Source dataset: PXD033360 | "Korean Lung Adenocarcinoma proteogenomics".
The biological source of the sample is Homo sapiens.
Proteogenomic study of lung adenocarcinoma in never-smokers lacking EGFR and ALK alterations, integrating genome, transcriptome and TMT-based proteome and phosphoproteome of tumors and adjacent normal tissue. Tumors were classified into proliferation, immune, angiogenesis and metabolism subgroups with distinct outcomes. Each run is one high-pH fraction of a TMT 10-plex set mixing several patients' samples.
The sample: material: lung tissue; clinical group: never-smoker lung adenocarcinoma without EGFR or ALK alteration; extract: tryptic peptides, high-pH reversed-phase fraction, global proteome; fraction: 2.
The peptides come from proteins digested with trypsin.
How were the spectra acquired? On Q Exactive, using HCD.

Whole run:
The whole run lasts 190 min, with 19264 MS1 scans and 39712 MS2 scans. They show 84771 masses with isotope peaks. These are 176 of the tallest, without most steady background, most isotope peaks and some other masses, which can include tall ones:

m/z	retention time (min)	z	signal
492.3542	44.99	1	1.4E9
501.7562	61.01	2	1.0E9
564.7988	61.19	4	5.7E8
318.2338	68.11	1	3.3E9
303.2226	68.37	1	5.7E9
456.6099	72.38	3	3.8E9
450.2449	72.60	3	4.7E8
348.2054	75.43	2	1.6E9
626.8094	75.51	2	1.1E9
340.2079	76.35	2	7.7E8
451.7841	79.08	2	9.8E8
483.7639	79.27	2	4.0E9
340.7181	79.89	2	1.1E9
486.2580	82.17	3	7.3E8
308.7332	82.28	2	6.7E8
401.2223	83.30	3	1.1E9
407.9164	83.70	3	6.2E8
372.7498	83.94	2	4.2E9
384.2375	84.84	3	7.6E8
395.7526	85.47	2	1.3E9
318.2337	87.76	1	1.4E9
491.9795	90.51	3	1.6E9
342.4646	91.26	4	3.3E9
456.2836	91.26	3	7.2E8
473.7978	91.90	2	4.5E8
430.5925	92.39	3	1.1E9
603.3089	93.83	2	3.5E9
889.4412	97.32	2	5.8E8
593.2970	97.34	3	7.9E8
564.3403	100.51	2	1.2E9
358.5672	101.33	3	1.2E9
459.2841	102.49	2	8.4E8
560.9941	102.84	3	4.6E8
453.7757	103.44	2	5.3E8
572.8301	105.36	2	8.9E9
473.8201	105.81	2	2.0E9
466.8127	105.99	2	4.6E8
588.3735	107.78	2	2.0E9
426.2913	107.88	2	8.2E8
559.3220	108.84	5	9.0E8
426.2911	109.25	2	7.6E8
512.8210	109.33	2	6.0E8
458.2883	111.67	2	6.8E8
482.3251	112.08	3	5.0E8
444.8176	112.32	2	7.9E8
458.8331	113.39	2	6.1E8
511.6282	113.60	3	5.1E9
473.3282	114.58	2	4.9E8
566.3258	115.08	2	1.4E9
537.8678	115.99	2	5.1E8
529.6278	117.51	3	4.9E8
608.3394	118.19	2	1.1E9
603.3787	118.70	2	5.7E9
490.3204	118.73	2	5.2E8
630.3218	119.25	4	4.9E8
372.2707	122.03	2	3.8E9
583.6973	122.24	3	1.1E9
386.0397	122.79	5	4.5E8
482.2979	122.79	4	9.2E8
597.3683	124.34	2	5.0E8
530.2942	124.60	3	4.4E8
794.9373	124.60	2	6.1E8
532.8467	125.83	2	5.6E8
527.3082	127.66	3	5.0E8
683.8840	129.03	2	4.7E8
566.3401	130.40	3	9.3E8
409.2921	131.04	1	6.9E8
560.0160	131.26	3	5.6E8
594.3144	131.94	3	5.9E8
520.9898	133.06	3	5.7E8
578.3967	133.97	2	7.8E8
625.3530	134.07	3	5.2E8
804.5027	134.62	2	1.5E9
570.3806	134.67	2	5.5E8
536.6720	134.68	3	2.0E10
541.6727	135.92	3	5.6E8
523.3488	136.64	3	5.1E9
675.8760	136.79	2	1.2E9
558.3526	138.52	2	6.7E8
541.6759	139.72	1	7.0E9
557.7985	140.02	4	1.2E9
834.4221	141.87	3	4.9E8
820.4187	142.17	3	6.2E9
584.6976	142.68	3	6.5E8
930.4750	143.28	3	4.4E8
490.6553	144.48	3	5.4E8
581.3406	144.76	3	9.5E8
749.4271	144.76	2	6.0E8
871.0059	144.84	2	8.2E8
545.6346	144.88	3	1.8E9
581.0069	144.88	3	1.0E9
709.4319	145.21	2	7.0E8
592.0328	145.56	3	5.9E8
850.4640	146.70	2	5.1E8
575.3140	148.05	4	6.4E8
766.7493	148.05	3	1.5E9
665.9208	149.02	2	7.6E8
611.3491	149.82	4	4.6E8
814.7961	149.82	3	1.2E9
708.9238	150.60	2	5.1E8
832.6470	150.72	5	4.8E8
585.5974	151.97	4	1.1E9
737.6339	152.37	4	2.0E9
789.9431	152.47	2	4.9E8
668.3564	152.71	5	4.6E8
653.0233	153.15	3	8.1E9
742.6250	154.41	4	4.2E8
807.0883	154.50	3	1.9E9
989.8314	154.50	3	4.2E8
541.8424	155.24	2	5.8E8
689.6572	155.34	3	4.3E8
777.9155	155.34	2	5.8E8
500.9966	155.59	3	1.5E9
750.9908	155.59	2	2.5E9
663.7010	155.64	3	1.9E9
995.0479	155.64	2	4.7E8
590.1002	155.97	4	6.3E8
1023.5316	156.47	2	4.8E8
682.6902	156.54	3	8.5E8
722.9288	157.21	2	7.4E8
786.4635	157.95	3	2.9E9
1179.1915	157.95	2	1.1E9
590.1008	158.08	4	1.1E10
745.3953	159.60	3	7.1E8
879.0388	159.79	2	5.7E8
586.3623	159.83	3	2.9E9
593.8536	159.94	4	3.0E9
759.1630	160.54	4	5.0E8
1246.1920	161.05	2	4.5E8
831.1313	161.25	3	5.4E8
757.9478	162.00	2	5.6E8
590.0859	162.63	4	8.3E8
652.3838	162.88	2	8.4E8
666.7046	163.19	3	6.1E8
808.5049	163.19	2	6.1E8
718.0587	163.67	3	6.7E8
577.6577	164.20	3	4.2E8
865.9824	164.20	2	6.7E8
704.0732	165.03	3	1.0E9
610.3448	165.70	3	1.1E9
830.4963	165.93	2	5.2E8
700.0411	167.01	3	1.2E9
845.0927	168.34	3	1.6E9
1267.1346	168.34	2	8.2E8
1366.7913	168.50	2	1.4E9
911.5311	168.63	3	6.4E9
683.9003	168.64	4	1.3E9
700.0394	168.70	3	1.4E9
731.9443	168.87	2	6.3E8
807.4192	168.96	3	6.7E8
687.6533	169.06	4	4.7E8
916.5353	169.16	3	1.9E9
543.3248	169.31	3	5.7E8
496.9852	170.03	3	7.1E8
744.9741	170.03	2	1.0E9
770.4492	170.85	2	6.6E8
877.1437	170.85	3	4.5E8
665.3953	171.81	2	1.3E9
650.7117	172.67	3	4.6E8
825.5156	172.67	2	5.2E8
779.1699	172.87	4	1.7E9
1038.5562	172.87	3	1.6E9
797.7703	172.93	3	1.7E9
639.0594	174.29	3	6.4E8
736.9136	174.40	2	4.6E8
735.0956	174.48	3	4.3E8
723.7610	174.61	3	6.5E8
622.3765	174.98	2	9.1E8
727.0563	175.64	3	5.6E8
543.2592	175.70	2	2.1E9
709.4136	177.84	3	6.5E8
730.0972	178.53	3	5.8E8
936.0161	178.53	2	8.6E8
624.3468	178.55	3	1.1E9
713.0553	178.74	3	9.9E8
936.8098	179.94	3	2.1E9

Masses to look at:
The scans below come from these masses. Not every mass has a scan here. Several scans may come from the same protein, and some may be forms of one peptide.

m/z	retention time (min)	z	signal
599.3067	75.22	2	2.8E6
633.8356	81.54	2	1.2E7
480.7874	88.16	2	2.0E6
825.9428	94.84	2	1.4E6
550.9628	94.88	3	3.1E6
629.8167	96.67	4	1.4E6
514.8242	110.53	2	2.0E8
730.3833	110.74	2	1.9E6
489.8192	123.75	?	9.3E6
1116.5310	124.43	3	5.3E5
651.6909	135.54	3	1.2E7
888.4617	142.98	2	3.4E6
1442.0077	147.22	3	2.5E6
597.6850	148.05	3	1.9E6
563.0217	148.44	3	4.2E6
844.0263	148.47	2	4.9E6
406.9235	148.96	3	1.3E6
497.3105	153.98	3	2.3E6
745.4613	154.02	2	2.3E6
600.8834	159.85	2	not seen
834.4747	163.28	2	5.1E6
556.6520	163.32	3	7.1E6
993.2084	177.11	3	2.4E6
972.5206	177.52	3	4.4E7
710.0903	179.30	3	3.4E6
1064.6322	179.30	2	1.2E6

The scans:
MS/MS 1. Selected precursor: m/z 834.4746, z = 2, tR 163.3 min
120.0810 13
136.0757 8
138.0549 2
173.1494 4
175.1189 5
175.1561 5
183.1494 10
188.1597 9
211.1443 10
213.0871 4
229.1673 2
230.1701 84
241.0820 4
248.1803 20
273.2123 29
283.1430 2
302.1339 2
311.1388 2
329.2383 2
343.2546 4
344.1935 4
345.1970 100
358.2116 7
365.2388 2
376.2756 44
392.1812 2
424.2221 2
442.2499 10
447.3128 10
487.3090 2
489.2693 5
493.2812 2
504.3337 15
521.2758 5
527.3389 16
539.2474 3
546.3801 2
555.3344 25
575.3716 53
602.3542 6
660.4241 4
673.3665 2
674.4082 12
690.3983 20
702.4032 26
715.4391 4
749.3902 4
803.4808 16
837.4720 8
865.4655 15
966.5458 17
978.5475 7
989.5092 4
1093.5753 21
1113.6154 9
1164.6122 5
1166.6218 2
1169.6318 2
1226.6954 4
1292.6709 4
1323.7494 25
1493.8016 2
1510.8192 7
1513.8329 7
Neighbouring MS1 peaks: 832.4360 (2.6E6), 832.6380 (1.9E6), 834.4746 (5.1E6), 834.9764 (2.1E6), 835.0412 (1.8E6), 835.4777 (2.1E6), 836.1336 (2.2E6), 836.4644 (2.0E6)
Candidate sequences:
- [TMT6plex]-DPLFYLDAQK[TMT6plex] (99%)
Source protein: Long-chain fatty acid transport protein 4 (SLC27A4, Q6P1M0)
Fragment annotation: 120.0810 (immonium F), 136.0757 (immonium Y), 183.1494 (internal PL-CO), 211.1443 (internal PL), 230.1701 (intact tag), 283.1430 (internal FY-CO), 311.1388 (internal FY), 345.1970 (b1), 358.2116 (internal PLF), 376.2756 (y1), 392.1812 (internal YLD), 424.2221 (internal LFY), 442.2499 (b2), 487.3090 (y2-NH3), 504.3337 (y2), 521.2758 (internal PLFY), 527.3389 (a3), 539.2474 (internal FYLD), 555.3344 (b3), 575.3716 (y3), 673.3665 (y4-NH3), 674.4082 (a4), 690.3983 (y4), 702.4032 (b4), 749.3902 (internal PLFYLD), 803.4808 (y5), 837.4720 (a5), 865.4655 (b5), 966.5458 (y6), 978.5475 (b6), 1093.5753 (b7), 1113.6154 (y7), 1164.6122 (b8), 1226.6954 (y8), 1292.6709 (b9), 1323.7494 (y9)

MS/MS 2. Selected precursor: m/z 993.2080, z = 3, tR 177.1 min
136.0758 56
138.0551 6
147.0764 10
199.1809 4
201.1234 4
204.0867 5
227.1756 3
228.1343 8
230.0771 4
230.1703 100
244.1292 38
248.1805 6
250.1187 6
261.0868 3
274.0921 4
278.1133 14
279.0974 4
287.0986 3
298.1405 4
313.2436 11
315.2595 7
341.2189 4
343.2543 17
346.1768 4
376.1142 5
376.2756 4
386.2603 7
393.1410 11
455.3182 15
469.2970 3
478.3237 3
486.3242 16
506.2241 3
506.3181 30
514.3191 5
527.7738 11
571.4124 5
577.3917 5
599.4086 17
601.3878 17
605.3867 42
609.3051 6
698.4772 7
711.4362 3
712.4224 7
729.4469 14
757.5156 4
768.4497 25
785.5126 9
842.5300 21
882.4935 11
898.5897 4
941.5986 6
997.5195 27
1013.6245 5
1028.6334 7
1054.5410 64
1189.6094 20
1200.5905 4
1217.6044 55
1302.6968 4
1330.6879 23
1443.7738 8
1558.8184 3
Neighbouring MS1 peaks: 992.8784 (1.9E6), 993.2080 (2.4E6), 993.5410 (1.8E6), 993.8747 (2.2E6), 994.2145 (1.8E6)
Candidate sequences:
- [TMT6plex]-LYVYNDGYLLNYDLSVLQK[TMT6plex]PQ isolated at M+1 (90%)
- [TMT6plex]-LYVYNDGYLLN[Deamidated]YDLSVLQK[TMT6plex]PQ (10%)
The 1 Da shift has two readings: isotope or deamidation.
Source protein: Olfactomedin-4 (OLFM4, Q6UX06)
Fragment annotation, taking the likeliest candidate: 136.0758 (immonium Y), 147.0764 (y1), 199.1809 (internal LL-CO), 201.1234 (internal LS), 227.1756 (internal LL), 228.1343 (internal LN), 230.0771 (internal ND), 230.1703 (intact tag), 244.1292 (y2), 250.1187 (internal YN-CO), 278.1133 (internal YN), 279.0974 (internal YD), 287.0986 (internal NDG), 315.2595 (a1), 341.2189 (internal LLN), 343.2543 (b1), 393.1410 (internal YND), 455.3182 (internal K[TMT6plex]P), 478.3237 (a2), 486.3242 (internal QK[TMT6plex]), 506.2241 (internal LNYD), 506.3181 (b2), 577.3917 (a3), 599.4086 (internal LQK[TMT6plex]), 601.3878 (y3), 605.3867 (b3), 698.4772 (internal VLQK[TMT6plex]), 711.4362 (y4-H2O), 712.4224 (y4-NH3), 729.4469 (y4), 768.4497 (b4), 842.5300 (y5), 882.4935 (b5), 941.5986 (y6), 997.5195 (b6), 1028.6334 (y7), 1054.5410 (b7), 1189.6094 (a8), 1217.6044 (b8), 1302.6968 (a9), 1330.6879 (b9), 1443.7738 (b10)

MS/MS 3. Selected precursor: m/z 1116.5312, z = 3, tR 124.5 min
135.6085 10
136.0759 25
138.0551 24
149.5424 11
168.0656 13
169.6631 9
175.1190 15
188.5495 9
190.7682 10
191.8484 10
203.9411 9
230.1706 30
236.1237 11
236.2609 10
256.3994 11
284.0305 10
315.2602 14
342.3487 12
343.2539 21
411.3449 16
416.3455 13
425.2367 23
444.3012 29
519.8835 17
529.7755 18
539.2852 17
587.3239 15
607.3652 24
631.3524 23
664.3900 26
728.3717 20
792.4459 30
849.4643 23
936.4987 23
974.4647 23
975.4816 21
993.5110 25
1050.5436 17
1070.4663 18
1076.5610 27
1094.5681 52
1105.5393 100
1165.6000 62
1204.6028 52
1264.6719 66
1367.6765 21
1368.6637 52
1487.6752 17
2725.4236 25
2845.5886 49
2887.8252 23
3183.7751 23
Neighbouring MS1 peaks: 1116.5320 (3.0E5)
Candidate sequences:
- [TMT6plex]-ITYGQGSGTAVYNNNM[Oxidation]YVNM[Oxidation]YNTGNIAR (90%)
Source protein: Olfactomedin-4 (OLFM4, Q6UX06)
Fragment annotation: 136.0759 (immonium Y), 175.1190 (y1), 230.1706 (intact tag), 315.2602 (a1), 343.2539 (b1), 444.3012 (b2), 607.3652 (b3), 631.3524 (y6), 664.3900 (b4), 728.3717 (y7-NH3), 792.4459 (b5), 849.4643 (b6), 936.4987 (b7), 993.5110 (b8), 1076.5610 (b9-H2O), 1094.5681 (b9), 1105.5393 (y10-CH4SO), 1165.6000 (b10), 1204.6028 (y11-CH4SO), 1264.6719 (b11), 1367.6765 (y12-CH4SO)

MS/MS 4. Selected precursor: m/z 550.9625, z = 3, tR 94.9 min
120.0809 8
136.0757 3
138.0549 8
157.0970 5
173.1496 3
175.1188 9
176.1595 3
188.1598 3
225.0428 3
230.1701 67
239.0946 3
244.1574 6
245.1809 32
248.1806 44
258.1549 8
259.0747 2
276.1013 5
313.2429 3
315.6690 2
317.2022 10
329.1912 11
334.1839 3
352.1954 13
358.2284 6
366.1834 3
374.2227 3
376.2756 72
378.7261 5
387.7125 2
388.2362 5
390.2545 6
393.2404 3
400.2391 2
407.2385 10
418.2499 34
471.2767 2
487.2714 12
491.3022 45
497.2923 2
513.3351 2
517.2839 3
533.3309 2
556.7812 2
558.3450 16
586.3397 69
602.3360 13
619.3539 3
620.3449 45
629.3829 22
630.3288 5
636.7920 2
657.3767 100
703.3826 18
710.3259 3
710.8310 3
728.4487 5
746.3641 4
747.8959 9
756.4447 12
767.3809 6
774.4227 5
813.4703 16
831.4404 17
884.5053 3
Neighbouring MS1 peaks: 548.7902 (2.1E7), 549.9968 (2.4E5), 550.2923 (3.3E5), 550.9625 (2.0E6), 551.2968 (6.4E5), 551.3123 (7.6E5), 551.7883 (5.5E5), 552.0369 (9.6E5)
Candidate sequences:
- [TMT6plex]-STPAAVGAM[Oxidation]EDK[TMT6plex] (99%)
Source protein: Testin (TES, Q9UGI8)
Fragment annotation: 157.0970 (internal VG), 230.1701 (intact tag), 276.1013 (internal GAM[Oxidation]), 317.2022 (b1), 376.2756 (y1), 390.2545 (a2), 400.2391 (b2-H2O), 418.2499 (b2), 491.3022 (y2), 497.2923 (b3-H2O), 558.3450 (a4), 586.3397 (b4), 602.3360 (y3-H2O), 620.3449 (y3), 629.3829 (a5), 657.3767 (b5), 703.3826 (y4-CH4SO), 728.4487 (a6), 756.4447 (b6), 767.3809 (y4), 774.4227 (y5-CH4SO), 813.4703 (b7), 831.4404 (y6-CH4SO), 884.5053 (b8)

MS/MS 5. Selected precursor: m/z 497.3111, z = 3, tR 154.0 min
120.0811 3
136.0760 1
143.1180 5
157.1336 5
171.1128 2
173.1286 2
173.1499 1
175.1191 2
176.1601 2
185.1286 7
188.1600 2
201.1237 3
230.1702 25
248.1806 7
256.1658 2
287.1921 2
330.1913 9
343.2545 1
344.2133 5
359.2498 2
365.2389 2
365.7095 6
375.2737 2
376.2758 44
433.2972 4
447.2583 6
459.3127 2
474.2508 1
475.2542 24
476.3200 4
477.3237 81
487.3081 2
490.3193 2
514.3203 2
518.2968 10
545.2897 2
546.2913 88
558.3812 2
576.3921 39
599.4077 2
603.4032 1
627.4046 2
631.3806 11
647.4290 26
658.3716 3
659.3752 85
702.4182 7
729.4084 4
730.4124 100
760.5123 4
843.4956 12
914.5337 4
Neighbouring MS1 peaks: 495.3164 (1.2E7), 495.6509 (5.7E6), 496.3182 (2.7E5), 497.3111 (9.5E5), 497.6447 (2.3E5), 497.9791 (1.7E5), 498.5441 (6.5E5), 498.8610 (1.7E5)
Candidate sequences:
- [TMT6plex]-GGMALALAVTK[TMT6plex] (99%)
Source protein: RNA-binding protein RO60 (RO60, P10155)
Fragment annotation: 143.1180 (internal AV-CO), 157.1336 (internal AL-CO), 171.1128 (internal AV), 173.1286 (internal VT-CO), 185.1286 (internal AL), 201.1237 (internal VT), 230.1702 (intact tag), 256.1658 (internal ALA), 287.1921 (b1), 344.2133 (b2), 359.2498 (y1-NH3), 376.2758 (y1), 447.2583 (a3), 459.3127 (y2-H2O), 475.2542 (b3), 477.3237 (y2), 518.2968 (a4), 546.2913 (b4), 558.3812 (y3-H2O), 576.3921 (y3), 631.3806 (a5), 647.4290 (y4), 659.3752 (b5), 702.4182 (a6), 730.4124 (b6), 760.5123 (y5), 843.4956 (b7), 914.5337 (b8)

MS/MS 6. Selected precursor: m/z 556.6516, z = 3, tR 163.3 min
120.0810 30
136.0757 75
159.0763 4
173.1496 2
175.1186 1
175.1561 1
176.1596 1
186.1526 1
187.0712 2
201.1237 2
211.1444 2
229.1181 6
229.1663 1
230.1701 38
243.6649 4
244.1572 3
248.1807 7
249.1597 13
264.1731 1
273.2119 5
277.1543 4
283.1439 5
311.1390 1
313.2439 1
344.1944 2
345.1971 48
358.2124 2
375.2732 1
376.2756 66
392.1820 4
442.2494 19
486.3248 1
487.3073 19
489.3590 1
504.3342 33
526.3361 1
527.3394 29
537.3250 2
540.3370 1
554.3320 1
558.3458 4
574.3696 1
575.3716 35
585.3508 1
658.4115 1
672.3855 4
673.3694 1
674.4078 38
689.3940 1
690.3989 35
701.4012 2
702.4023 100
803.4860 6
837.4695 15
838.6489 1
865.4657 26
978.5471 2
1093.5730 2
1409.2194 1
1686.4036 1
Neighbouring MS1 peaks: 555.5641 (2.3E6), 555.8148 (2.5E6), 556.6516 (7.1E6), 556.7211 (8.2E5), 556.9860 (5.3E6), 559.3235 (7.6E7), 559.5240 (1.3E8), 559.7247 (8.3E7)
The same neutral mass as scan 1, in a different charge state and at about the same time. Shared peaks include scan 1's b5, b6, b7, y1, y2, y3, y4 and y5.
Candidate sequences:
- [TMT6plex]-DPLFYLDAQK[TMT6plex] (99%)
Source protein: Long-chain fatty acid transport protein 4 (SLC27A4, Q6P1M0)
Fragment annotation: 120.0810 (immonium F), 136.0757 (immonium Y), 159.0763 (internal DA-CO), 187.0712 (internal DA), 201.1237 (internal LD-CO), 211.1444 (internal PL), 229.1181 (internal LD), 230.1701 (intact tag), 244.1572 (y2-NH3++), 249.1597 (internal YL-CO), 277.1543 (internal YL), 283.1439 (internal FY-CO), 311.1390 (internal FY), 345.1971 (b1), 358.2124 (internal PLF), 376.2756 (y1), 392.1820 (internal YLD), 442.2494 (b2), 486.3248 (y2-H2O), 487.3073 (y2-NH3), 504.3342 (y2), 527.3394 (a3), 537.3250 (b3-H2O), 558.3458 (y3-NH3), 575.3716 (y3), 672.3855 (y4-H2O), 673.3694 (y4-NH3), 674.4078 (a4), 690.3989 (y4), 702.4023 (b4), 803.4860 (y5), 837.4695 (a5), 865.4657 (b5), 978.5471 (b6), 1093.5730 (b7)

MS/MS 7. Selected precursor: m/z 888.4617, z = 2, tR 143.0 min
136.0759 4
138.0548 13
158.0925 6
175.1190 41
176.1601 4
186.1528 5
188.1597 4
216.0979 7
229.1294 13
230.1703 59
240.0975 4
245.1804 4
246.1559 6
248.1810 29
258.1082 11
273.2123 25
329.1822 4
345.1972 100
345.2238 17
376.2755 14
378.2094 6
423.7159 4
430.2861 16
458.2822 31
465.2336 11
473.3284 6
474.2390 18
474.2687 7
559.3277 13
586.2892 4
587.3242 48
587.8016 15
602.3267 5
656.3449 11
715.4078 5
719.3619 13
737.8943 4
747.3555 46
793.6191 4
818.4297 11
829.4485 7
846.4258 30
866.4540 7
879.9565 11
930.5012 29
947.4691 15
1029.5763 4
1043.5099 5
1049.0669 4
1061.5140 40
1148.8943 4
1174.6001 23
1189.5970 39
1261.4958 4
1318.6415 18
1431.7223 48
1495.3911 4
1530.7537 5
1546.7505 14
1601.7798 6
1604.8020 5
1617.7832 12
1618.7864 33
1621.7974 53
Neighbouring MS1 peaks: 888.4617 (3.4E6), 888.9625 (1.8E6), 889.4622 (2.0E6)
Candidate sequences:
- [TMT6plex]-DLEC[Carbamidomethyl]VTNLQEVAR (99%)
Source protein: Lysosomal protective protein (CTSA, P10619)
Fragment annotation: 158.0925 (y1-NH3), 175.1190 (y1), 216.0979 (internal TN), 229.1294 (y2-NH3), 230.1703 (intact tag), 240.0975 (internal QE-H2O), 246.1559 (y2), 258.1082 (internal QE), 329.1822 (internal TNL), 345.1972 (b1), 345.2238 (y3), 430.2861 (a2), 458.2822 (b2), 474.2687 (y4), 559.3277 (a3), 587.3242 (b3), 602.3267 (y5), 715.4078 (y6), 719.3619 (a4), 747.3555 (b4), 818.4297 (a5), 829.4485 (y7), 846.4258 (b5), 879.9565 (precursor-NH3++), 930.5012 (y8), 947.4691 (b6), 1029.5763 (y9), 1043.5099 (b7-H2O), 1061.5140 (b7), 1174.6001 (b8), 1189.5970 (y10), 1318.6415 (y11), 1530.7537 (b11)

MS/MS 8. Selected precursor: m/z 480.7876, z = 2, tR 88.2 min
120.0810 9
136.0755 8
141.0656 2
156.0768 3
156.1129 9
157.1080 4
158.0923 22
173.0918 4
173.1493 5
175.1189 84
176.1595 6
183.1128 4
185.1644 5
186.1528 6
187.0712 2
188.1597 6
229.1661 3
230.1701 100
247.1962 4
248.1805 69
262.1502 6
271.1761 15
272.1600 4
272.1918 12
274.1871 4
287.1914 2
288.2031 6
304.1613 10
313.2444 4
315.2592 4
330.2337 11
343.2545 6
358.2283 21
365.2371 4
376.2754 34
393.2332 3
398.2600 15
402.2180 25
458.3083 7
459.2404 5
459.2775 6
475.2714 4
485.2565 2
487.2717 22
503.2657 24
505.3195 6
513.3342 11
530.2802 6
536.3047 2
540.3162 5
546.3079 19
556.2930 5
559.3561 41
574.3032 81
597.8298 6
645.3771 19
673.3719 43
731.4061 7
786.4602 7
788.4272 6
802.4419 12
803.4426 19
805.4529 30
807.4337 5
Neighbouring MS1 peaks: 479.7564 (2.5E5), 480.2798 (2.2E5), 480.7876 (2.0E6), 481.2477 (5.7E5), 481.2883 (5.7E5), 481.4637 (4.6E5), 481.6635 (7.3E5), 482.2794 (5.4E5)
Candidate sequences:
- [TMT6plex]-GDTAVLR (99%)
Source protein: Neuronal growth regulator 1 (NEGR1, Q7Z3B1)
Fragment annotation: 157.1080 (y1-H2O), 158.0923 (y1-NH3), 175.1189 (y1), 230.1701 (intact tag), 271.1761 (y2-NH3), 272.1600 (internal TAV), 287.1914 (b1), 288.2031 (y2), 402.2180 (b2), 458.3083 (y4), 475.2714 (a3), 485.2565 (b3-H2O), 503.2657 (b3), 546.3079 (a4), 556.2930 (b4-H2O), 559.3561 (y5), 574.3032 (b4), 645.3771 (a5), 673.3719 (b5), 786.4602 (b6)

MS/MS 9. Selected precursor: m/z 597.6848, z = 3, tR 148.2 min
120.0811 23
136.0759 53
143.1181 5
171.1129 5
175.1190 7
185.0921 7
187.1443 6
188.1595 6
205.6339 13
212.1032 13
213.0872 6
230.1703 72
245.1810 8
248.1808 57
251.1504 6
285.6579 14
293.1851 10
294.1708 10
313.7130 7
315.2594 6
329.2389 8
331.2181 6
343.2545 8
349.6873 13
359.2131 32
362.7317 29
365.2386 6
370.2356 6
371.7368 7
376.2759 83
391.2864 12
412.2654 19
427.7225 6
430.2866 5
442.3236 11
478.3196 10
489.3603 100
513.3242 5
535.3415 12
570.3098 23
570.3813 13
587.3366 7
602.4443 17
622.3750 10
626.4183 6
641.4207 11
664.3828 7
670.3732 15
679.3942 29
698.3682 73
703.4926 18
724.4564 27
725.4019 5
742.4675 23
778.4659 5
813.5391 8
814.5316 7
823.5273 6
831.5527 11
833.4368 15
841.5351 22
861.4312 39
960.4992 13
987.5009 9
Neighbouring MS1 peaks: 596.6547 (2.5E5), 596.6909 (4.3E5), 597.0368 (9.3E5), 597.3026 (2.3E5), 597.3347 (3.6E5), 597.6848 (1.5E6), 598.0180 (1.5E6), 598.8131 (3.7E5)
Candidate sequences:
- [TMT6plex]-EPNQYVQTILK[TMT6plex] (99%)
Source protein: Ral GTPase-activating protein subunit beta (RALGAPB, Q86X10)
Fragment annotation: 136.0759 (immonium Y), 212.1032 (internal PN), 230.1703 (intact tag), 245.1810 (y2++), 331.2181 (a1), 359.2131 (b1), 376.2759 (y1), 489.3603 (y2), 570.3098 (b3), 602.4443 (y3), 670.3732 (a4), 698.3682 (b4), 703.4926 (y4), 813.5391 (y5-H2O), 814.5316 (y5-NH3), 831.5527 (y5), 833.4368 (a5), 861.4312 (b5), 960.4992 (b6)

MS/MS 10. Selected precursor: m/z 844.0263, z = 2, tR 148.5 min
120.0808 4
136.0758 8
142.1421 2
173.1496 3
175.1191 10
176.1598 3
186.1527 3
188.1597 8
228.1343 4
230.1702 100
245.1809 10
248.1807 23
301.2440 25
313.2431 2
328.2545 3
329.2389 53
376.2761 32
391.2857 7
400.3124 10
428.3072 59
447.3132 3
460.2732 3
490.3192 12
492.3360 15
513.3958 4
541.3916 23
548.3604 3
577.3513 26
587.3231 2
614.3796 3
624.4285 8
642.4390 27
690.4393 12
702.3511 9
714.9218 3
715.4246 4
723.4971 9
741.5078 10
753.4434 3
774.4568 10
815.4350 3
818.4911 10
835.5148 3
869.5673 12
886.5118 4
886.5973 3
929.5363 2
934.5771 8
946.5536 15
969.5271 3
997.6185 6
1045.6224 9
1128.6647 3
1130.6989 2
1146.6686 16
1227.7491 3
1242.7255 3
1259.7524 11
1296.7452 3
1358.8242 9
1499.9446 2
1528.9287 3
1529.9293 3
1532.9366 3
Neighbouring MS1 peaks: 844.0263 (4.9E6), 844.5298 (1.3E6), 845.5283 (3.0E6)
Candidate sequences:
- [TMT6plex]-VVITVQQLSNK[TMT6plex] (99%)
Source protein: Rab GTPase-activating protein 1-like (RABGAP1L, Q5R372)
Fragment annotation: 228.1343 (internal VQ), 230.1702 (intact tag), 301.2440 (a1), 329.2389 (b1), 376.2761 (y1), 400.3124 (a2), 428.3072 (b2), 490.3192 (y2), 513.3958 (a3), 541.3916 (b3), 577.3513 (y3), 624.4285 (b4-H2O), 642.4390 (b4), 690.4393 (y4), 723.4971 (b5-H2O), 741.5078 (b5), 818.4911 (y5), 835.5148 (precursor-NH3++), 869.5673 (b6), 946.5536 (y6), 997.6185 (b7), 1045.6224 (y7), 1128.6647 (y8-H2O), 1146.6686 (y8), 1242.7255 (y9-NH3), 1259.7524 (y9), 1358.8242 (y10)

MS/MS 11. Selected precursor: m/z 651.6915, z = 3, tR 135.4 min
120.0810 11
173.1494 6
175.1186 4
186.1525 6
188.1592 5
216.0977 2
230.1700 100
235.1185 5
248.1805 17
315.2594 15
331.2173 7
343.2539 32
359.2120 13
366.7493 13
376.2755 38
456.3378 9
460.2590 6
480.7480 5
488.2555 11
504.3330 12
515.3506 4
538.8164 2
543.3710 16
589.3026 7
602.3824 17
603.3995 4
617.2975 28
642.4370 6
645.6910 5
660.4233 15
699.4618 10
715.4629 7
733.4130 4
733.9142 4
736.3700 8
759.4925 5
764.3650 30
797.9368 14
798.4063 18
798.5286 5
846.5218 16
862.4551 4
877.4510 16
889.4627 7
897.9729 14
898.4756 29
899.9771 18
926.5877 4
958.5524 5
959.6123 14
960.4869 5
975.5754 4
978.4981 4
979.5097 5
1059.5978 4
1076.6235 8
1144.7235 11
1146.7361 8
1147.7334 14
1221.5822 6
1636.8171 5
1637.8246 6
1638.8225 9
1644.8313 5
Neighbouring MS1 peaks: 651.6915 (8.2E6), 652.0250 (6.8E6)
Candidate sequences:
- [TMT6plex]-EEEFLTNELSRK[TMT6plex] (99%)
Source protein: Coiled-coil domain-containing protein 6 (CCDC6, Q16204)
Fragment annotation: 120.0810 (immonium F), 230.1700 (intact tag), 331.2173 (a1), 359.2120 (b1), 366.7493 (y4++), 376.2755 (y1), 460.2590 (a2), 488.2555 (b2), 515.3506 (y2-NH3), 538.8164 (y7++), 589.3026 (a3), 602.3824 (y3-NH3), 617.2975 (b3), 645.6910 (precursor-H2O+++), 715.4629 (y4-NH3), 733.4130 (y10++), 733.9142 (y10++ isotope), 736.3700 (a4), 764.3650 (b4), 797.9368 (y11++), 877.4510 (b5), 958.5524 (y6-NH3), 960.4869 (b6-H2O), 975.5754 (y6), 978.4981 (b6), 1059.5978 (y7-NH3), 1076.6235 (y7), 1221.5822 (b8)

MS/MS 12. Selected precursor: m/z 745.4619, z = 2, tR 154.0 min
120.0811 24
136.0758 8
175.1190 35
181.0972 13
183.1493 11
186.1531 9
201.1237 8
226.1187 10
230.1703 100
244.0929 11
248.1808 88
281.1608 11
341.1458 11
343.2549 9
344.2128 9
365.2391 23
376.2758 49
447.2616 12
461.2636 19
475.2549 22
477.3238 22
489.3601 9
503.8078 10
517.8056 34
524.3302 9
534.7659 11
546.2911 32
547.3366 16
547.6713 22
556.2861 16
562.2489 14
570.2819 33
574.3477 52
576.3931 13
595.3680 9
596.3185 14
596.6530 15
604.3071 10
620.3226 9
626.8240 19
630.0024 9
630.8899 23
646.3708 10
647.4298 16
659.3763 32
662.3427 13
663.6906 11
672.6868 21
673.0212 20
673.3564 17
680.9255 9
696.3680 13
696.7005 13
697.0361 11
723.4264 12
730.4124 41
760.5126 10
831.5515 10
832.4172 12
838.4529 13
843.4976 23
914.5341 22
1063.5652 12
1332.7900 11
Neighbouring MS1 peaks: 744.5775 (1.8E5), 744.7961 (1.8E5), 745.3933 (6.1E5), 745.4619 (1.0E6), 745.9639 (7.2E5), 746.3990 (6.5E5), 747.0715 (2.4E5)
Same neutral mass as scan 5, at another charge and at about the same time. Recurring here: scan 5's b6, b7, b8, y1, y2, y3, y4 and y5.
Candidate sequences:
- [TMT6plex]-GGMALALAVTK[TMT6plex] (99%)
Source protein: RNA-binding protein RO60 (RO60, P10155)
Fragment annotation: 230.1703 (intact tag), 344.2128 (b2), 376.2758 (y1), 447.2616 (a3), 475.2549 (b3), 477.3238 (y2), 546.2911 (b4), 576.3931 (y3), 647.4298 (y4), 659.3763 (b5), 730.4124 (b6), 760.5126 (y5), 831.5515 (y6), 843.4976 (b7), 914.5341 (b8)

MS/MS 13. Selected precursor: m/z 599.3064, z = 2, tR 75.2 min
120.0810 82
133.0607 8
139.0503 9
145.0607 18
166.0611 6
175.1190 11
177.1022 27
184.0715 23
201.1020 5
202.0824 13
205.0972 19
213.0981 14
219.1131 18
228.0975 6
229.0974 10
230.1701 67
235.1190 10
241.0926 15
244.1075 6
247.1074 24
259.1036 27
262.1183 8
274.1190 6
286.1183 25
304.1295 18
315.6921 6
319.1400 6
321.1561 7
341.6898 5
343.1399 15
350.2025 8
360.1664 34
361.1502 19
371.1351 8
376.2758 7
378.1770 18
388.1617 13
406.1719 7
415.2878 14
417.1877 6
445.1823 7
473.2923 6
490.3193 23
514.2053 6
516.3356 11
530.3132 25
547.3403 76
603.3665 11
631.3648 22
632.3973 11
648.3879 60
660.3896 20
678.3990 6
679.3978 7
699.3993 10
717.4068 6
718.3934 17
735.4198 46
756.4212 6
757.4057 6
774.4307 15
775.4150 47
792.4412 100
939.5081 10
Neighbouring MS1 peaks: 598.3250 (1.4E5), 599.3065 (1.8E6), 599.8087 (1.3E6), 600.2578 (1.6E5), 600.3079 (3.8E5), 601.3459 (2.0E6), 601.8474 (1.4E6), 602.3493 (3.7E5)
Candidate sequences:
- GSGGFGSTGK[TMT6plex]N (99%)
Source protein: Deoxyuridine 5'-triphosphate nucleotidohydrolase, mitochondrial (DUT, P33316)
Fragment annotation: 120.0810 (immonium F), 133.0607 (y1), 145.0607 (b2), 177.1022 (internal GF-CO), 184.0715 (b3-H2O), 202.0824 (b3), 205.0972 (internal GF), 230.1701 (intact tag), 241.0926 (b4-H2O), 259.1036 (b4), 262.1183 (internal GGF), 319.1400 (internal GGFG), 378.1770 (a5), 388.1617 (b5-H2O), 406.1719 (b5), 415.2878 (internal GK[TMT6plex]), 445.1823 (b6-H2O), 473.2923 (y2-NH3), 490.3193 (y2), 516.3356 (internal TGK[TMT6plex]), 530.3132 (y3-NH3), 547.3403 (y3), 603.3665 (internal STGK[TMT6plex]), 631.3648 (y4-NH3), 648.3879 (y4), 717.4068 (y5-H2O), 718.3934 (y5-NH3), 735.4198 (y5), 774.4307 (y6-H2O), 775.4150 (y6-NH3), 792.4412 (y6), 939.5081 (y7)

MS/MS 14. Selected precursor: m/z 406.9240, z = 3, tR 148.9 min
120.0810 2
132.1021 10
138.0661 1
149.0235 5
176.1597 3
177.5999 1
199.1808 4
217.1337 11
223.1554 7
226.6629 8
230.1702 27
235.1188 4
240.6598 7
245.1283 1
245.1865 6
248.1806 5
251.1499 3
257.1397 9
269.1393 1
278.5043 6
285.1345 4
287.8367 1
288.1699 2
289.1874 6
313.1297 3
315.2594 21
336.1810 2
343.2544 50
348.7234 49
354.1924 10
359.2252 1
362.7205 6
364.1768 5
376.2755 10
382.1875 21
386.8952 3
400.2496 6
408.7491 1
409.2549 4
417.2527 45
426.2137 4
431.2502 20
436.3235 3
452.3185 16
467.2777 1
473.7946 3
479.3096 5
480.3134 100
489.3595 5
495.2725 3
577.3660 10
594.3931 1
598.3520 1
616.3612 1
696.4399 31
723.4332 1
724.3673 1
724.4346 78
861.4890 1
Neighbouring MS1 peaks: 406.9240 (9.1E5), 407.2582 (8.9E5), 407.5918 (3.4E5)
Candidate sequences:
- [TMT6plex]-IHPFHILI (99%)
Source protein: RNA-binding protein RO60 (RO60, P10155)
Fragment annotation: 120.0810 (immonium F), 132.1021 (y1), 217.1337 (internal PF-CO), 223.1554 (internal HI-CO), 230.1702 (intact tag), 235.1188 (internal HP), 240.6598 (b2++), 245.1283 (internal PF), 245.1865 (y2), 251.1499 (internal HI), 257.1397 (internal FH-CO), 285.1345 (internal FH), 289.1874 (b3++), 315.2594 (a1), 343.2544 (b1), 362.7205 (b4++), 382.1875 (internal HPF), 431.2502 (b5++), 452.3185 (a2), 480.3134 (b2), 495.2725 (internal PFHI), 577.3660 (b3), 696.4399 (a4), 724.4346 (b4), 861.4890 (b5)

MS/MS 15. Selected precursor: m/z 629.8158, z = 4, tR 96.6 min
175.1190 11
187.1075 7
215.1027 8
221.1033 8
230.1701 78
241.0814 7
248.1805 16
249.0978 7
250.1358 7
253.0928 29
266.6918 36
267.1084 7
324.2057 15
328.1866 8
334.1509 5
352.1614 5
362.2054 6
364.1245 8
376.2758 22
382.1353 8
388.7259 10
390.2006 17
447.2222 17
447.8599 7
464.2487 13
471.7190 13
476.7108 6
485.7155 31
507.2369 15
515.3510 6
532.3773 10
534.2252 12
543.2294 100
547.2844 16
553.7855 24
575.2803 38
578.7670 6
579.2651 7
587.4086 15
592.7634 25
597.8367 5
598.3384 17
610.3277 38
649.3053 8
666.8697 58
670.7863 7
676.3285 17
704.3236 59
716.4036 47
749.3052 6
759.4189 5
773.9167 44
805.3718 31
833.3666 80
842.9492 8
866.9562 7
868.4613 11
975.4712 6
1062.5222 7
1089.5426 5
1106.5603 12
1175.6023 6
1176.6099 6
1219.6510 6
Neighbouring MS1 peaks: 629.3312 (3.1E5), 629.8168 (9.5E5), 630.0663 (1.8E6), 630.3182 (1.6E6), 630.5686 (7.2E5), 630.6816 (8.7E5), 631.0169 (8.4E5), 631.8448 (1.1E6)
Candidate sequences:
- [TMT6plex]-C[Carbamidomethyl]GQEEHDVLLSNEEDRK[TMT6plex] (99%)
Source protein: Testin (TES, Q9UGI8)
Fragment annotation: 187.1075 (internal DV-CO), 215.1027 (internal DV), 230.1701 (intact tag), 249.0978 (internal EH-H2O), 253.0928 (internal HD), 266.6918 (y2++), 267.1084 (internal EH), 324.2057 (y3++), 328.1866 (internal DVL), 352.1614 (internal HDV), 362.2054 (a1), 364.1245 (internal EHD-H2O), 376.2758 (y1), 382.1353 (internal EHD), 388.7259 (y4++), 390.2006 (b1), 447.2222 (b2), 476.7108 (b6-H2O++), 485.7155 (b6++), 515.3510 (y2-NH3), 532.3773 (y2), 534.2252 (b7-H2O++), 543.2294 (b7++), 547.2844 (a3), 553.7855 (y7++), 575.2803 (b3), 592.7634 (b8++), 610.3277 (y8++), 649.3053 (b9++), 666.8697 (y9++), 676.3285 (a4), 704.3236 (b4), 716.4036 (y10++), 759.4189 (y4-NH3), 773.9167 (y11++), 805.3718 (a5), 833.3666 (b5), 1089.5426 (y7-NH3), 1106.5603 (y7), 1219.6510 (y8)

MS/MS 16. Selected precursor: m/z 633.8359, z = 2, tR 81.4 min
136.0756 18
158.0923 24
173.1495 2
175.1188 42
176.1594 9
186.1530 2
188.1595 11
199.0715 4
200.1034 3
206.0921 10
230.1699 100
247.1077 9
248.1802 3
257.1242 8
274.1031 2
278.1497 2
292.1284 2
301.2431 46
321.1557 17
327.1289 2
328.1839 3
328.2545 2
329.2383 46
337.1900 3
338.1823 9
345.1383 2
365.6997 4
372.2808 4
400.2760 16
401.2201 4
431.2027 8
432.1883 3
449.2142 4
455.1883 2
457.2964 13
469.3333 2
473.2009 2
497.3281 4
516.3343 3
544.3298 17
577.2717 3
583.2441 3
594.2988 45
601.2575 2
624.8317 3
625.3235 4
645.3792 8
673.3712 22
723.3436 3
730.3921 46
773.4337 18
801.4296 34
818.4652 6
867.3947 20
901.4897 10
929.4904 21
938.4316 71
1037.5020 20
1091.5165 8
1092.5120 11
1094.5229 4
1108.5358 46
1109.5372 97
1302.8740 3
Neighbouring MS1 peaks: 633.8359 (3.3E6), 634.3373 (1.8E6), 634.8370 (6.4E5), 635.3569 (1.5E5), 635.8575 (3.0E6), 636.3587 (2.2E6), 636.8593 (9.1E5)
Candidate sequences:
- [TMT6plex]-VAGSEGAQYR (99%)
Source protein: Testin (TES, Q9UGI8)
Fragment annotation: 136.0756 (immonium Y), 158.0923 (y1-NH3), 175.1188 (y1), 200.1034 (internal AQ), 230.1699 (intact tag), 257.1242 (internal GAQ), 274.1031 (internal GSE), 292.1284 (internal QY), 301.2431 (a1), 321.1557 (y2-NH3), 329.2383 (b1), 338.1823 (y2), 345.1383 (internal AGSE), 372.2808 (a2), 400.2760 (b2), 449.2142 (y3-NH3), 457.2964 (b3), 516.3343 (a4), 544.3298 (b4), 577.2717 (y5-NH3), 594.2988 (y5), 624.8317 (precursor-H2O++), 625.3235 (precursor-NH3++), 645.3792 (a5), 673.3712 (b5), 723.3436 (y6), 730.3921 (b6), 773.4337 (a7), 801.4296 (b7), 867.3947 (y8), 901.4897 (a8), 929.4904 (b8), 938.4316 (y9)

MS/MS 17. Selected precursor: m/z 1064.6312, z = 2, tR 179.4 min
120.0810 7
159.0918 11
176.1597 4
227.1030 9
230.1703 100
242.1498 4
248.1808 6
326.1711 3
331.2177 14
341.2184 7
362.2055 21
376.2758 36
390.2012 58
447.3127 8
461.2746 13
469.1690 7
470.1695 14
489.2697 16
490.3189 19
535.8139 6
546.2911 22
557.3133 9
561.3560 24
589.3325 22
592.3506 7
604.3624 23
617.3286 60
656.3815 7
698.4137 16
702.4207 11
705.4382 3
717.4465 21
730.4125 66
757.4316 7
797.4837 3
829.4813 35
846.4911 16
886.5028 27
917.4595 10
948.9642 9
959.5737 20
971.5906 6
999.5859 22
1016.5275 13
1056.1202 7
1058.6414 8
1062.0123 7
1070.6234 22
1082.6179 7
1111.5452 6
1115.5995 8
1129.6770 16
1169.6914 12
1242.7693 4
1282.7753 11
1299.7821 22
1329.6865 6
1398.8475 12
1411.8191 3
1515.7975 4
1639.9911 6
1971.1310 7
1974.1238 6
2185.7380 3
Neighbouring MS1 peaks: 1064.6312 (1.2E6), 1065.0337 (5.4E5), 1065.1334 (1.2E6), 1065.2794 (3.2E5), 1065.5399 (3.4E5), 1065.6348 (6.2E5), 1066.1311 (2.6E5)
Candidate sequences:
- [TMT6plex]-C[Carbamidomethyl]VGALVGLAVLELNNK[TMT6plex] (99%)
Source protein: RNA polymerase-associated protein CTR9 homolog (CTR9, Q6PD62)
Fragment annotation: 230.1703 (intact tag), 242.1498 (internal GAL), 341.2184 (internal VGAL), 362.2055 (a1), 376.2758 (y1), 390.2012 (b1), 461.2746 (a2), 489.2697 (b2), 490.3189 (y2), 546.2911 (b3), 589.3325 (a4), 604.3624 (y3), 617.3286 (b4), 702.4207 (a5), 717.4465 (y4), 730.4125 (b5), 829.4813 (b6), 846.4911 (y5), 886.5028 (b7), 959.5737 (y6), 971.5906 (a8), 999.5859 (b8), 1056.1202 (precursor-NH3++), 1058.6414 (y7), 1070.6234 (b9), 1129.6770 (y8), 1169.6914 (b10), 1242.7693 (y9), 1282.7753 (b11), 1299.7821 (y10), 1398.8475 (y11), 1411.8191 (b12), 1639.9911 (y14)

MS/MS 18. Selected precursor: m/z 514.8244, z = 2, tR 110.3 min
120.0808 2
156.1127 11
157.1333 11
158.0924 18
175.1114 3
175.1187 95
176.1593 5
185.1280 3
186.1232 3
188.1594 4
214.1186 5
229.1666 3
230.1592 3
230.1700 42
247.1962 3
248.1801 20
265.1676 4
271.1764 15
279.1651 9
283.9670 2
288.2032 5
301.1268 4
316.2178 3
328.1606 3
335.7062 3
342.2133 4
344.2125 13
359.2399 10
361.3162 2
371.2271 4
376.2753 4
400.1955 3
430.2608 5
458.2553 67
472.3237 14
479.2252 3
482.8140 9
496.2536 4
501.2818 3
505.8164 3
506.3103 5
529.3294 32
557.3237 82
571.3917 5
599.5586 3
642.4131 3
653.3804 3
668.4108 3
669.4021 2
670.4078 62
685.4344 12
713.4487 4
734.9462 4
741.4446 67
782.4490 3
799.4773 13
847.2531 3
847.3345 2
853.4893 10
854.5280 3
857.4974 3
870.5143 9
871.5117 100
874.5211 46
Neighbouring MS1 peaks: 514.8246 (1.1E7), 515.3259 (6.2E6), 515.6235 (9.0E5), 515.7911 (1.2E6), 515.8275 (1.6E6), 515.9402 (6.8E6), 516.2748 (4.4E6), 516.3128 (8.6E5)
Candidate sequences:
- [TMT6plex]-NNVLAIR (99%)
Source protein: Olfactomedin-4 (OLFM4, Q6UX06)
Fragment annotation: 157.1333 (internal LA-CO), 158.0924 (y1-NH3), 175.1187 (y1), 185.1280 (internal LA), 186.1232 (internal NV-CO), 214.1186 (internal NV), 230.1700 (intact tag), 271.1764 (y2-NH3), 288.2032 (y2), 316.2178 (a1), 342.2133 (y3-NH3), 344.2125 (b1), 359.2399 (y3), 430.2608 (a2), 458.2553 (b2), 472.3237 (y4), 505.8164 (precursor-H2O++), 506.3103 (precursor-NH3++), 529.3294 (a3), 557.3237 (b3), 571.3917 (y5), 642.4131 (a4), 653.3804 (b4-NH3), 668.4108 (y6-NH3), 670.4078 (b4), 685.4344 (y6), 713.4487 (a5), 741.4446 (b5), 854.5280 (b6)

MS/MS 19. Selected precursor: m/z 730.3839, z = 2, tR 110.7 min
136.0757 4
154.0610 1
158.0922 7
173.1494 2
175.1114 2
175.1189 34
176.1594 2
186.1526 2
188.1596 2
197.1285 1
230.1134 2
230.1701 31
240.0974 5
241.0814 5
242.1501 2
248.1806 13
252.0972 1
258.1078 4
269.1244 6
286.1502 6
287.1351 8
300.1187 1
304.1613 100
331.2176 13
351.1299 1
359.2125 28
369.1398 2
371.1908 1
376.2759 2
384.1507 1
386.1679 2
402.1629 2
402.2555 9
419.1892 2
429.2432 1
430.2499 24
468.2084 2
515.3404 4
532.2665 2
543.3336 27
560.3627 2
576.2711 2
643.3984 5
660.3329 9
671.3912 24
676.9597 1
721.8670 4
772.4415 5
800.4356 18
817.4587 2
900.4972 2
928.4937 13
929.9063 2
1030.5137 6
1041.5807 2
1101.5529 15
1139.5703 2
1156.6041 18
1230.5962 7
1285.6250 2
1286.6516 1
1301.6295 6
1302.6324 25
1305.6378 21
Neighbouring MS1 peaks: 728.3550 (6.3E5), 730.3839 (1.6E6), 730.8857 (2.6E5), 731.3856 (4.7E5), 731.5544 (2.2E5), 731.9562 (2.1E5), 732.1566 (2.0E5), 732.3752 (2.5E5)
Candidate sequences:
- [TMT6plex]-EALQEQLDER (99%)
Source protein: Golgin subfamily A member 4 (GOLGA4, Q13439)
Fragment annotation: 158.0922 (y1-NH3), 175.1189 (y1), 230.1134 (internal QE-CO), 230.1701 (intact tag), 240.0974 (internal QE-H2O), 242.1501 (internal LQ), 258.1078 (internal QE), 286.1502 (y2-H2O), 287.1351 (y2-NH3), 304.1613 (y2), 331.2176 (a1), 359.2125 (b1), 371.1908 (internal LQE), 386.1679 (internal QEQ), 402.1629 (y3-NH3), 402.2555 (a2), 419.1892 (y3), 430.2499 (b2), 515.3404 (a3), 532.2665 (y4), 543.3336 (b3), 643.3984 (a4), 660.3329 (y5), 671.3912 (b4), 721.8670 (precursor-NH3++), 772.4415 (a5), 800.4356 (b5), 900.4972 (a6), 928.4937 (b6), 1030.5137 (y8), 1041.5807 (b7), 1101.5529 (y9), 1139.5703 (b8-NH3), 1156.6041 (b8)

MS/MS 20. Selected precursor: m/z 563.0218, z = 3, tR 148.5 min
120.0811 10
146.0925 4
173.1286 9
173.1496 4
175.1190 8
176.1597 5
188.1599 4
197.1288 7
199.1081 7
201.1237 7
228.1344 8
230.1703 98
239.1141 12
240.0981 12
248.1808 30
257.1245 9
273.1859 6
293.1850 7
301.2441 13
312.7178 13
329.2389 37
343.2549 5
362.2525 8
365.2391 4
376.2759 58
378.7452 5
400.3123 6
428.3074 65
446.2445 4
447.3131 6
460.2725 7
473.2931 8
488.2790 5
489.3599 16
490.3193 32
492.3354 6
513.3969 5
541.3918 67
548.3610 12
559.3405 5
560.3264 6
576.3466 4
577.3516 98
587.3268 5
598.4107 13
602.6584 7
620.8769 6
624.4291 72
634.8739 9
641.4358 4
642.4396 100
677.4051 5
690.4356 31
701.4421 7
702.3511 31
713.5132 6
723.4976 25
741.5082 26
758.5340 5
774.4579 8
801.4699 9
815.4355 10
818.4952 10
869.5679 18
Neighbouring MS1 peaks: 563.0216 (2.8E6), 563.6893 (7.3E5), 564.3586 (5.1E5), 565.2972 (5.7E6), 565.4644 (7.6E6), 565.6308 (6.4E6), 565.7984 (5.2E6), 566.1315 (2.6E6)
The same neutral mass as scan 10, in a different charge state and at about the same time. The peaks in common include scan 10's b4, b5, b6, y1, y2, y3, y4 and y5.
Candidate sequences:
- [TMT6plex]-VVITVQQLSNK[TMT6plex] (99%)
Source protein: Rab GTPase-activating protein 1-like (RABGAP1L, Q5R372)
Fragment annotation: 173.1286 (internal TV-CO), 201.1237 (internal TV), 228.1344 (internal VQ), 230.1703 (intact tag), 257.1245 (internal QQ), 301.2441 (a1), 329.2389 (b1), 376.2759 (y1), 400.3123 (a2), 428.3074 (b2), 473.2931 (y2-NH3), 490.3193 (y2), 513.3969 (a3), 541.3918 (b3), 559.3405 (y3-H2O), 560.3264 (y3-NH3), 577.3516 (y3), 624.4291 (b4-H2O), 642.4396 (b4), 690.4356 (y4), 713.5132 (a5), 723.4976 (b5-H2O), 741.5082 (b5), 801.4699 (y5-NH3), 818.4952 (y5), 869.5679 (b6)

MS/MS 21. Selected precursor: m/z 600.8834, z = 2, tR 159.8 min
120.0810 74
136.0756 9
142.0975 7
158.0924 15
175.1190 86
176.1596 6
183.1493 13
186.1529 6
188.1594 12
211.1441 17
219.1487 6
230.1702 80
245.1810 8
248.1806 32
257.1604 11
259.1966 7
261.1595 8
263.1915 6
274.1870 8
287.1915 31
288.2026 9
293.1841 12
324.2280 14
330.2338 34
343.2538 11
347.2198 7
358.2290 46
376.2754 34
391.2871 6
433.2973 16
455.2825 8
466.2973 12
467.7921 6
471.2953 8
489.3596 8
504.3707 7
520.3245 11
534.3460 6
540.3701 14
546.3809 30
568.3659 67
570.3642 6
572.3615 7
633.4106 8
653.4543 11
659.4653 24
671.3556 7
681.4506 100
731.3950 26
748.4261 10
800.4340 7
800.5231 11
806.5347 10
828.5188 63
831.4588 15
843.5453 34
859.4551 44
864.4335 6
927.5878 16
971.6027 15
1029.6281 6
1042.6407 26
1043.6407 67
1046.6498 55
Candidate sequences:
- [TMT6plex]-GAPLLFVVR (90%)
Source protein: SID1 transmembrane family member 2 (SIDT2, Q8NBJ9)
Fragment annotation: 120.0810 (immonium F), 158.0924 (y1-NH3), 175.1190 (y1), 183.1493 (internal PL-CO), 211.1441 (internal PL), 230.1702 (intact tag), 257.1604 (y2-NH3), 259.1966 (a1), 261.1595 (internal LF), 274.1870 (y2), 287.1915 (b1), 324.2280 (internal PLL), 330.2338 (a2), 358.2290 (b2), 455.2825 (b3), 471.2953 (internal PLLF), 520.3245 (y4), 540.3701 (a4), 568.3659 (b4), 570.3642 (internal PLLFV), 633.4106 (y5), 653.4543 (a5), 681.4506 (b5), 800.5231 (a6), 828.5188 (b6), 843.5453 (y7), 927.5878 (b7)

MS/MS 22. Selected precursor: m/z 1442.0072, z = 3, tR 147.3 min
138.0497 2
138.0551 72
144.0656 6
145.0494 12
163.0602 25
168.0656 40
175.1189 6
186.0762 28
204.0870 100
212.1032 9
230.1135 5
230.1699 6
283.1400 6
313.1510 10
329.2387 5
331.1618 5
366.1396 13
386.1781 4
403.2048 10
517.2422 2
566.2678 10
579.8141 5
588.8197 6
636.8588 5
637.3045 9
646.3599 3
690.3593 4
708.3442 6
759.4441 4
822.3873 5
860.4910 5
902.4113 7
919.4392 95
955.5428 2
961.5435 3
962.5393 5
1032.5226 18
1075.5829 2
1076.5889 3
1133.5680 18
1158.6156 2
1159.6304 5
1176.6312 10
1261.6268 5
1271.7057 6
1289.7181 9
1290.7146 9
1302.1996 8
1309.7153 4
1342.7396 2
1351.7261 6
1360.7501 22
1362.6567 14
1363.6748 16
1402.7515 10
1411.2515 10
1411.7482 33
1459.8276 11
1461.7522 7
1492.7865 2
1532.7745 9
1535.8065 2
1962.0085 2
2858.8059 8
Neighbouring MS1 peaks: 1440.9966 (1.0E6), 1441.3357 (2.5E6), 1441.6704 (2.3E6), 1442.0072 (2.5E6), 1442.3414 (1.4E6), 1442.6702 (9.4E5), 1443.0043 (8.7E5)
Candidate sequences:
- [TMT6plex]-VNLTTNTIAVTQTLPNAAYNNR with an N-glycan of about 1705 Da, composition not settled, taking the precursor as the M+1 isotope peak (90%)
Source protein: Olfactomedin-4 (OLFM4, Q6UX06)
Fragment annotation: 138.0551 (ox HexNAc fragment), 144.0656 (ox HexNAc fragment), 168.0656 (ox HexNAc-2H2O), 175.1189 (y1), 186.0762 (ox HexNAc-H2O), 204.0870 (ox HexNAc), 212.1032 (internal PN), 230.1135 (internal TQ), 230.1699 (intact tag), 283.1400 (internal PNA), 313.1510 (internal TQT-H2O), 329.2387 (b1), 331.1618 (internal TQT), 366.1396 (ox HexHexNAc), 386.1781 (y3-NH3), 403.2048 (y3), 517.2422 (internal PNAAY), 566.2678 (y4), 637.3045 (y5), 708.3442 (y6), 822.3873 (y7), 902.4113 (y8-NH3), 919.4392 (y8), 955.5428 (b7-H2O), 1032.5226 (y9), 1133.5680 (y10), 1261.6268 (y11), 1309.7153 (Y0++), 1411.2515 (Y1++), 1461.7522 (y13), 1532.7745 (y14), 1962.0085 (y18)

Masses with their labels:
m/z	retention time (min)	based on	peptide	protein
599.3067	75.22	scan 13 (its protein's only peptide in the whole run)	GSGGFGSTGK[TMT6plex]N	DUT (rests on one peptide)
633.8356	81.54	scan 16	[TMT6plex]-VAGSEGAQYR	TES
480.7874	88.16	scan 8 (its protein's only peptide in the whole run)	[TMT6plex]-GDTAVLR	NEGR1 (rests on one peptide)
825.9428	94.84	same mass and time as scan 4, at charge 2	[TMT6plex]-STPAAVGAM[Oxidation]EDK[TMT6plex]	TES
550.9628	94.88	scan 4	[TMT6plex]-STPAAVGAM[Oxidation]EDK[TMT6plex]	TES
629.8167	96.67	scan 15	[TMT6plex]-C[Carbamidomethyl]GQEEHDVLLSNEEDRK[TMT6plex]	TES
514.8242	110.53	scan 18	[TMT6plex]-NNVLAIR	OLFM4
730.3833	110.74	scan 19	[TMT6plex]-EALQEQLDER	GOLGA4
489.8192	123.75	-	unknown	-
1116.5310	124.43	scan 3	[TMT6plex]-ITYGQGSGTAVYNNNM[Oxidation]YVNM[Oxidation]YNTGNIAR	OLFM4
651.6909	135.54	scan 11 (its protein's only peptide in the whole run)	[TMT6plex]-EEEFLTNELSRK[TMT6plex]	CCDC6 (rests on one peptide)
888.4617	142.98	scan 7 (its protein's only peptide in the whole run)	[TMT6plex]-DLEC[Carbamidomethyl]VTNLQEVAR	CTSA (rests on one peptide)
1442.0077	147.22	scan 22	[TMT6plex]-VNLTTNTIAVTQTLPNAAYNNR with an N-glycan of about 1705 Da, composition not settled, taking the precursor as the M+1 isotope peak	OLFM4
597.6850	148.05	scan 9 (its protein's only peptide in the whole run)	[TMT6plex]-EPNQYVQTILK[TMT6plex]	RALGAPB (rests on one peptide)
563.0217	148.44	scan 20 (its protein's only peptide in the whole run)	[TMT6plex]-VVITVQQLSNK[TMT6plex]	RABGAP1L (rests on one peptide)
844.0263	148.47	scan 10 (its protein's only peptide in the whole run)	[TMT6plex]-VVITVQQLSNK[TMT6plex]	RABGAP1L (rests on one peptide)
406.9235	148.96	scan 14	[TMT6plex]-IHPFHILI	RO60
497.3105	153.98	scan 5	[TMT6plex]-GGMALALAVTK[TMT6plex]	RO60
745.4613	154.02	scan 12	[TMT6plex]-GGMALALAVTK[TMT6plex]	RO60
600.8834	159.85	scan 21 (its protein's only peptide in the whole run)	[TMT6plex]-GAPLLFVVR	SIDT2 (rests on one peptide)
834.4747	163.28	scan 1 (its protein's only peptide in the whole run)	[TMT6plex]-DPLFYLDAQK[TMT6plex]	SLC27A4 (rests on one peptide)
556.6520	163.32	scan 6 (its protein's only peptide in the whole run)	[TMT6plex]-DPLFYLDAQK[TMT6plex]	SLC27A4 (rests on one peptide)
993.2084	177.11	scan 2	[TMT6plex]-LYVYNDGYLLNYDLSVLQK[TMT6plex]PQ isolated at M+1	OLFM4
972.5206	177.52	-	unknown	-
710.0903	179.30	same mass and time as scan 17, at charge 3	[TMT6plex]-C[Carbamidomethyl]VGALVGLAVLELNNK[TMT6plex]	CTR9
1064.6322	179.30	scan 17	[TMT6plex]-C[Carbamidomethyl]VGALVGLAVLELNNK[TMT6plex]	CTR9

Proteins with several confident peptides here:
- Scans 2, 3, 18 and 22: 4 peptides of Olfactomedin-4 (OLFM4, Q6UX06). These scans cover residues 207-213, 323-372 and 490-510 of its 510 residues.
- Scans 4, 15 and 16: 3 peptides of Testin (TES, Q9UGI8). These scans cover residues 46-62, 137-146 and 214-225 of its 421 residues.
- Scans 5, 12 and 14: 2 peptides of RNA-binding protein RO60 (RO60, P10155). These scans cover residues 160-170 and 319-326 of its 538 residues.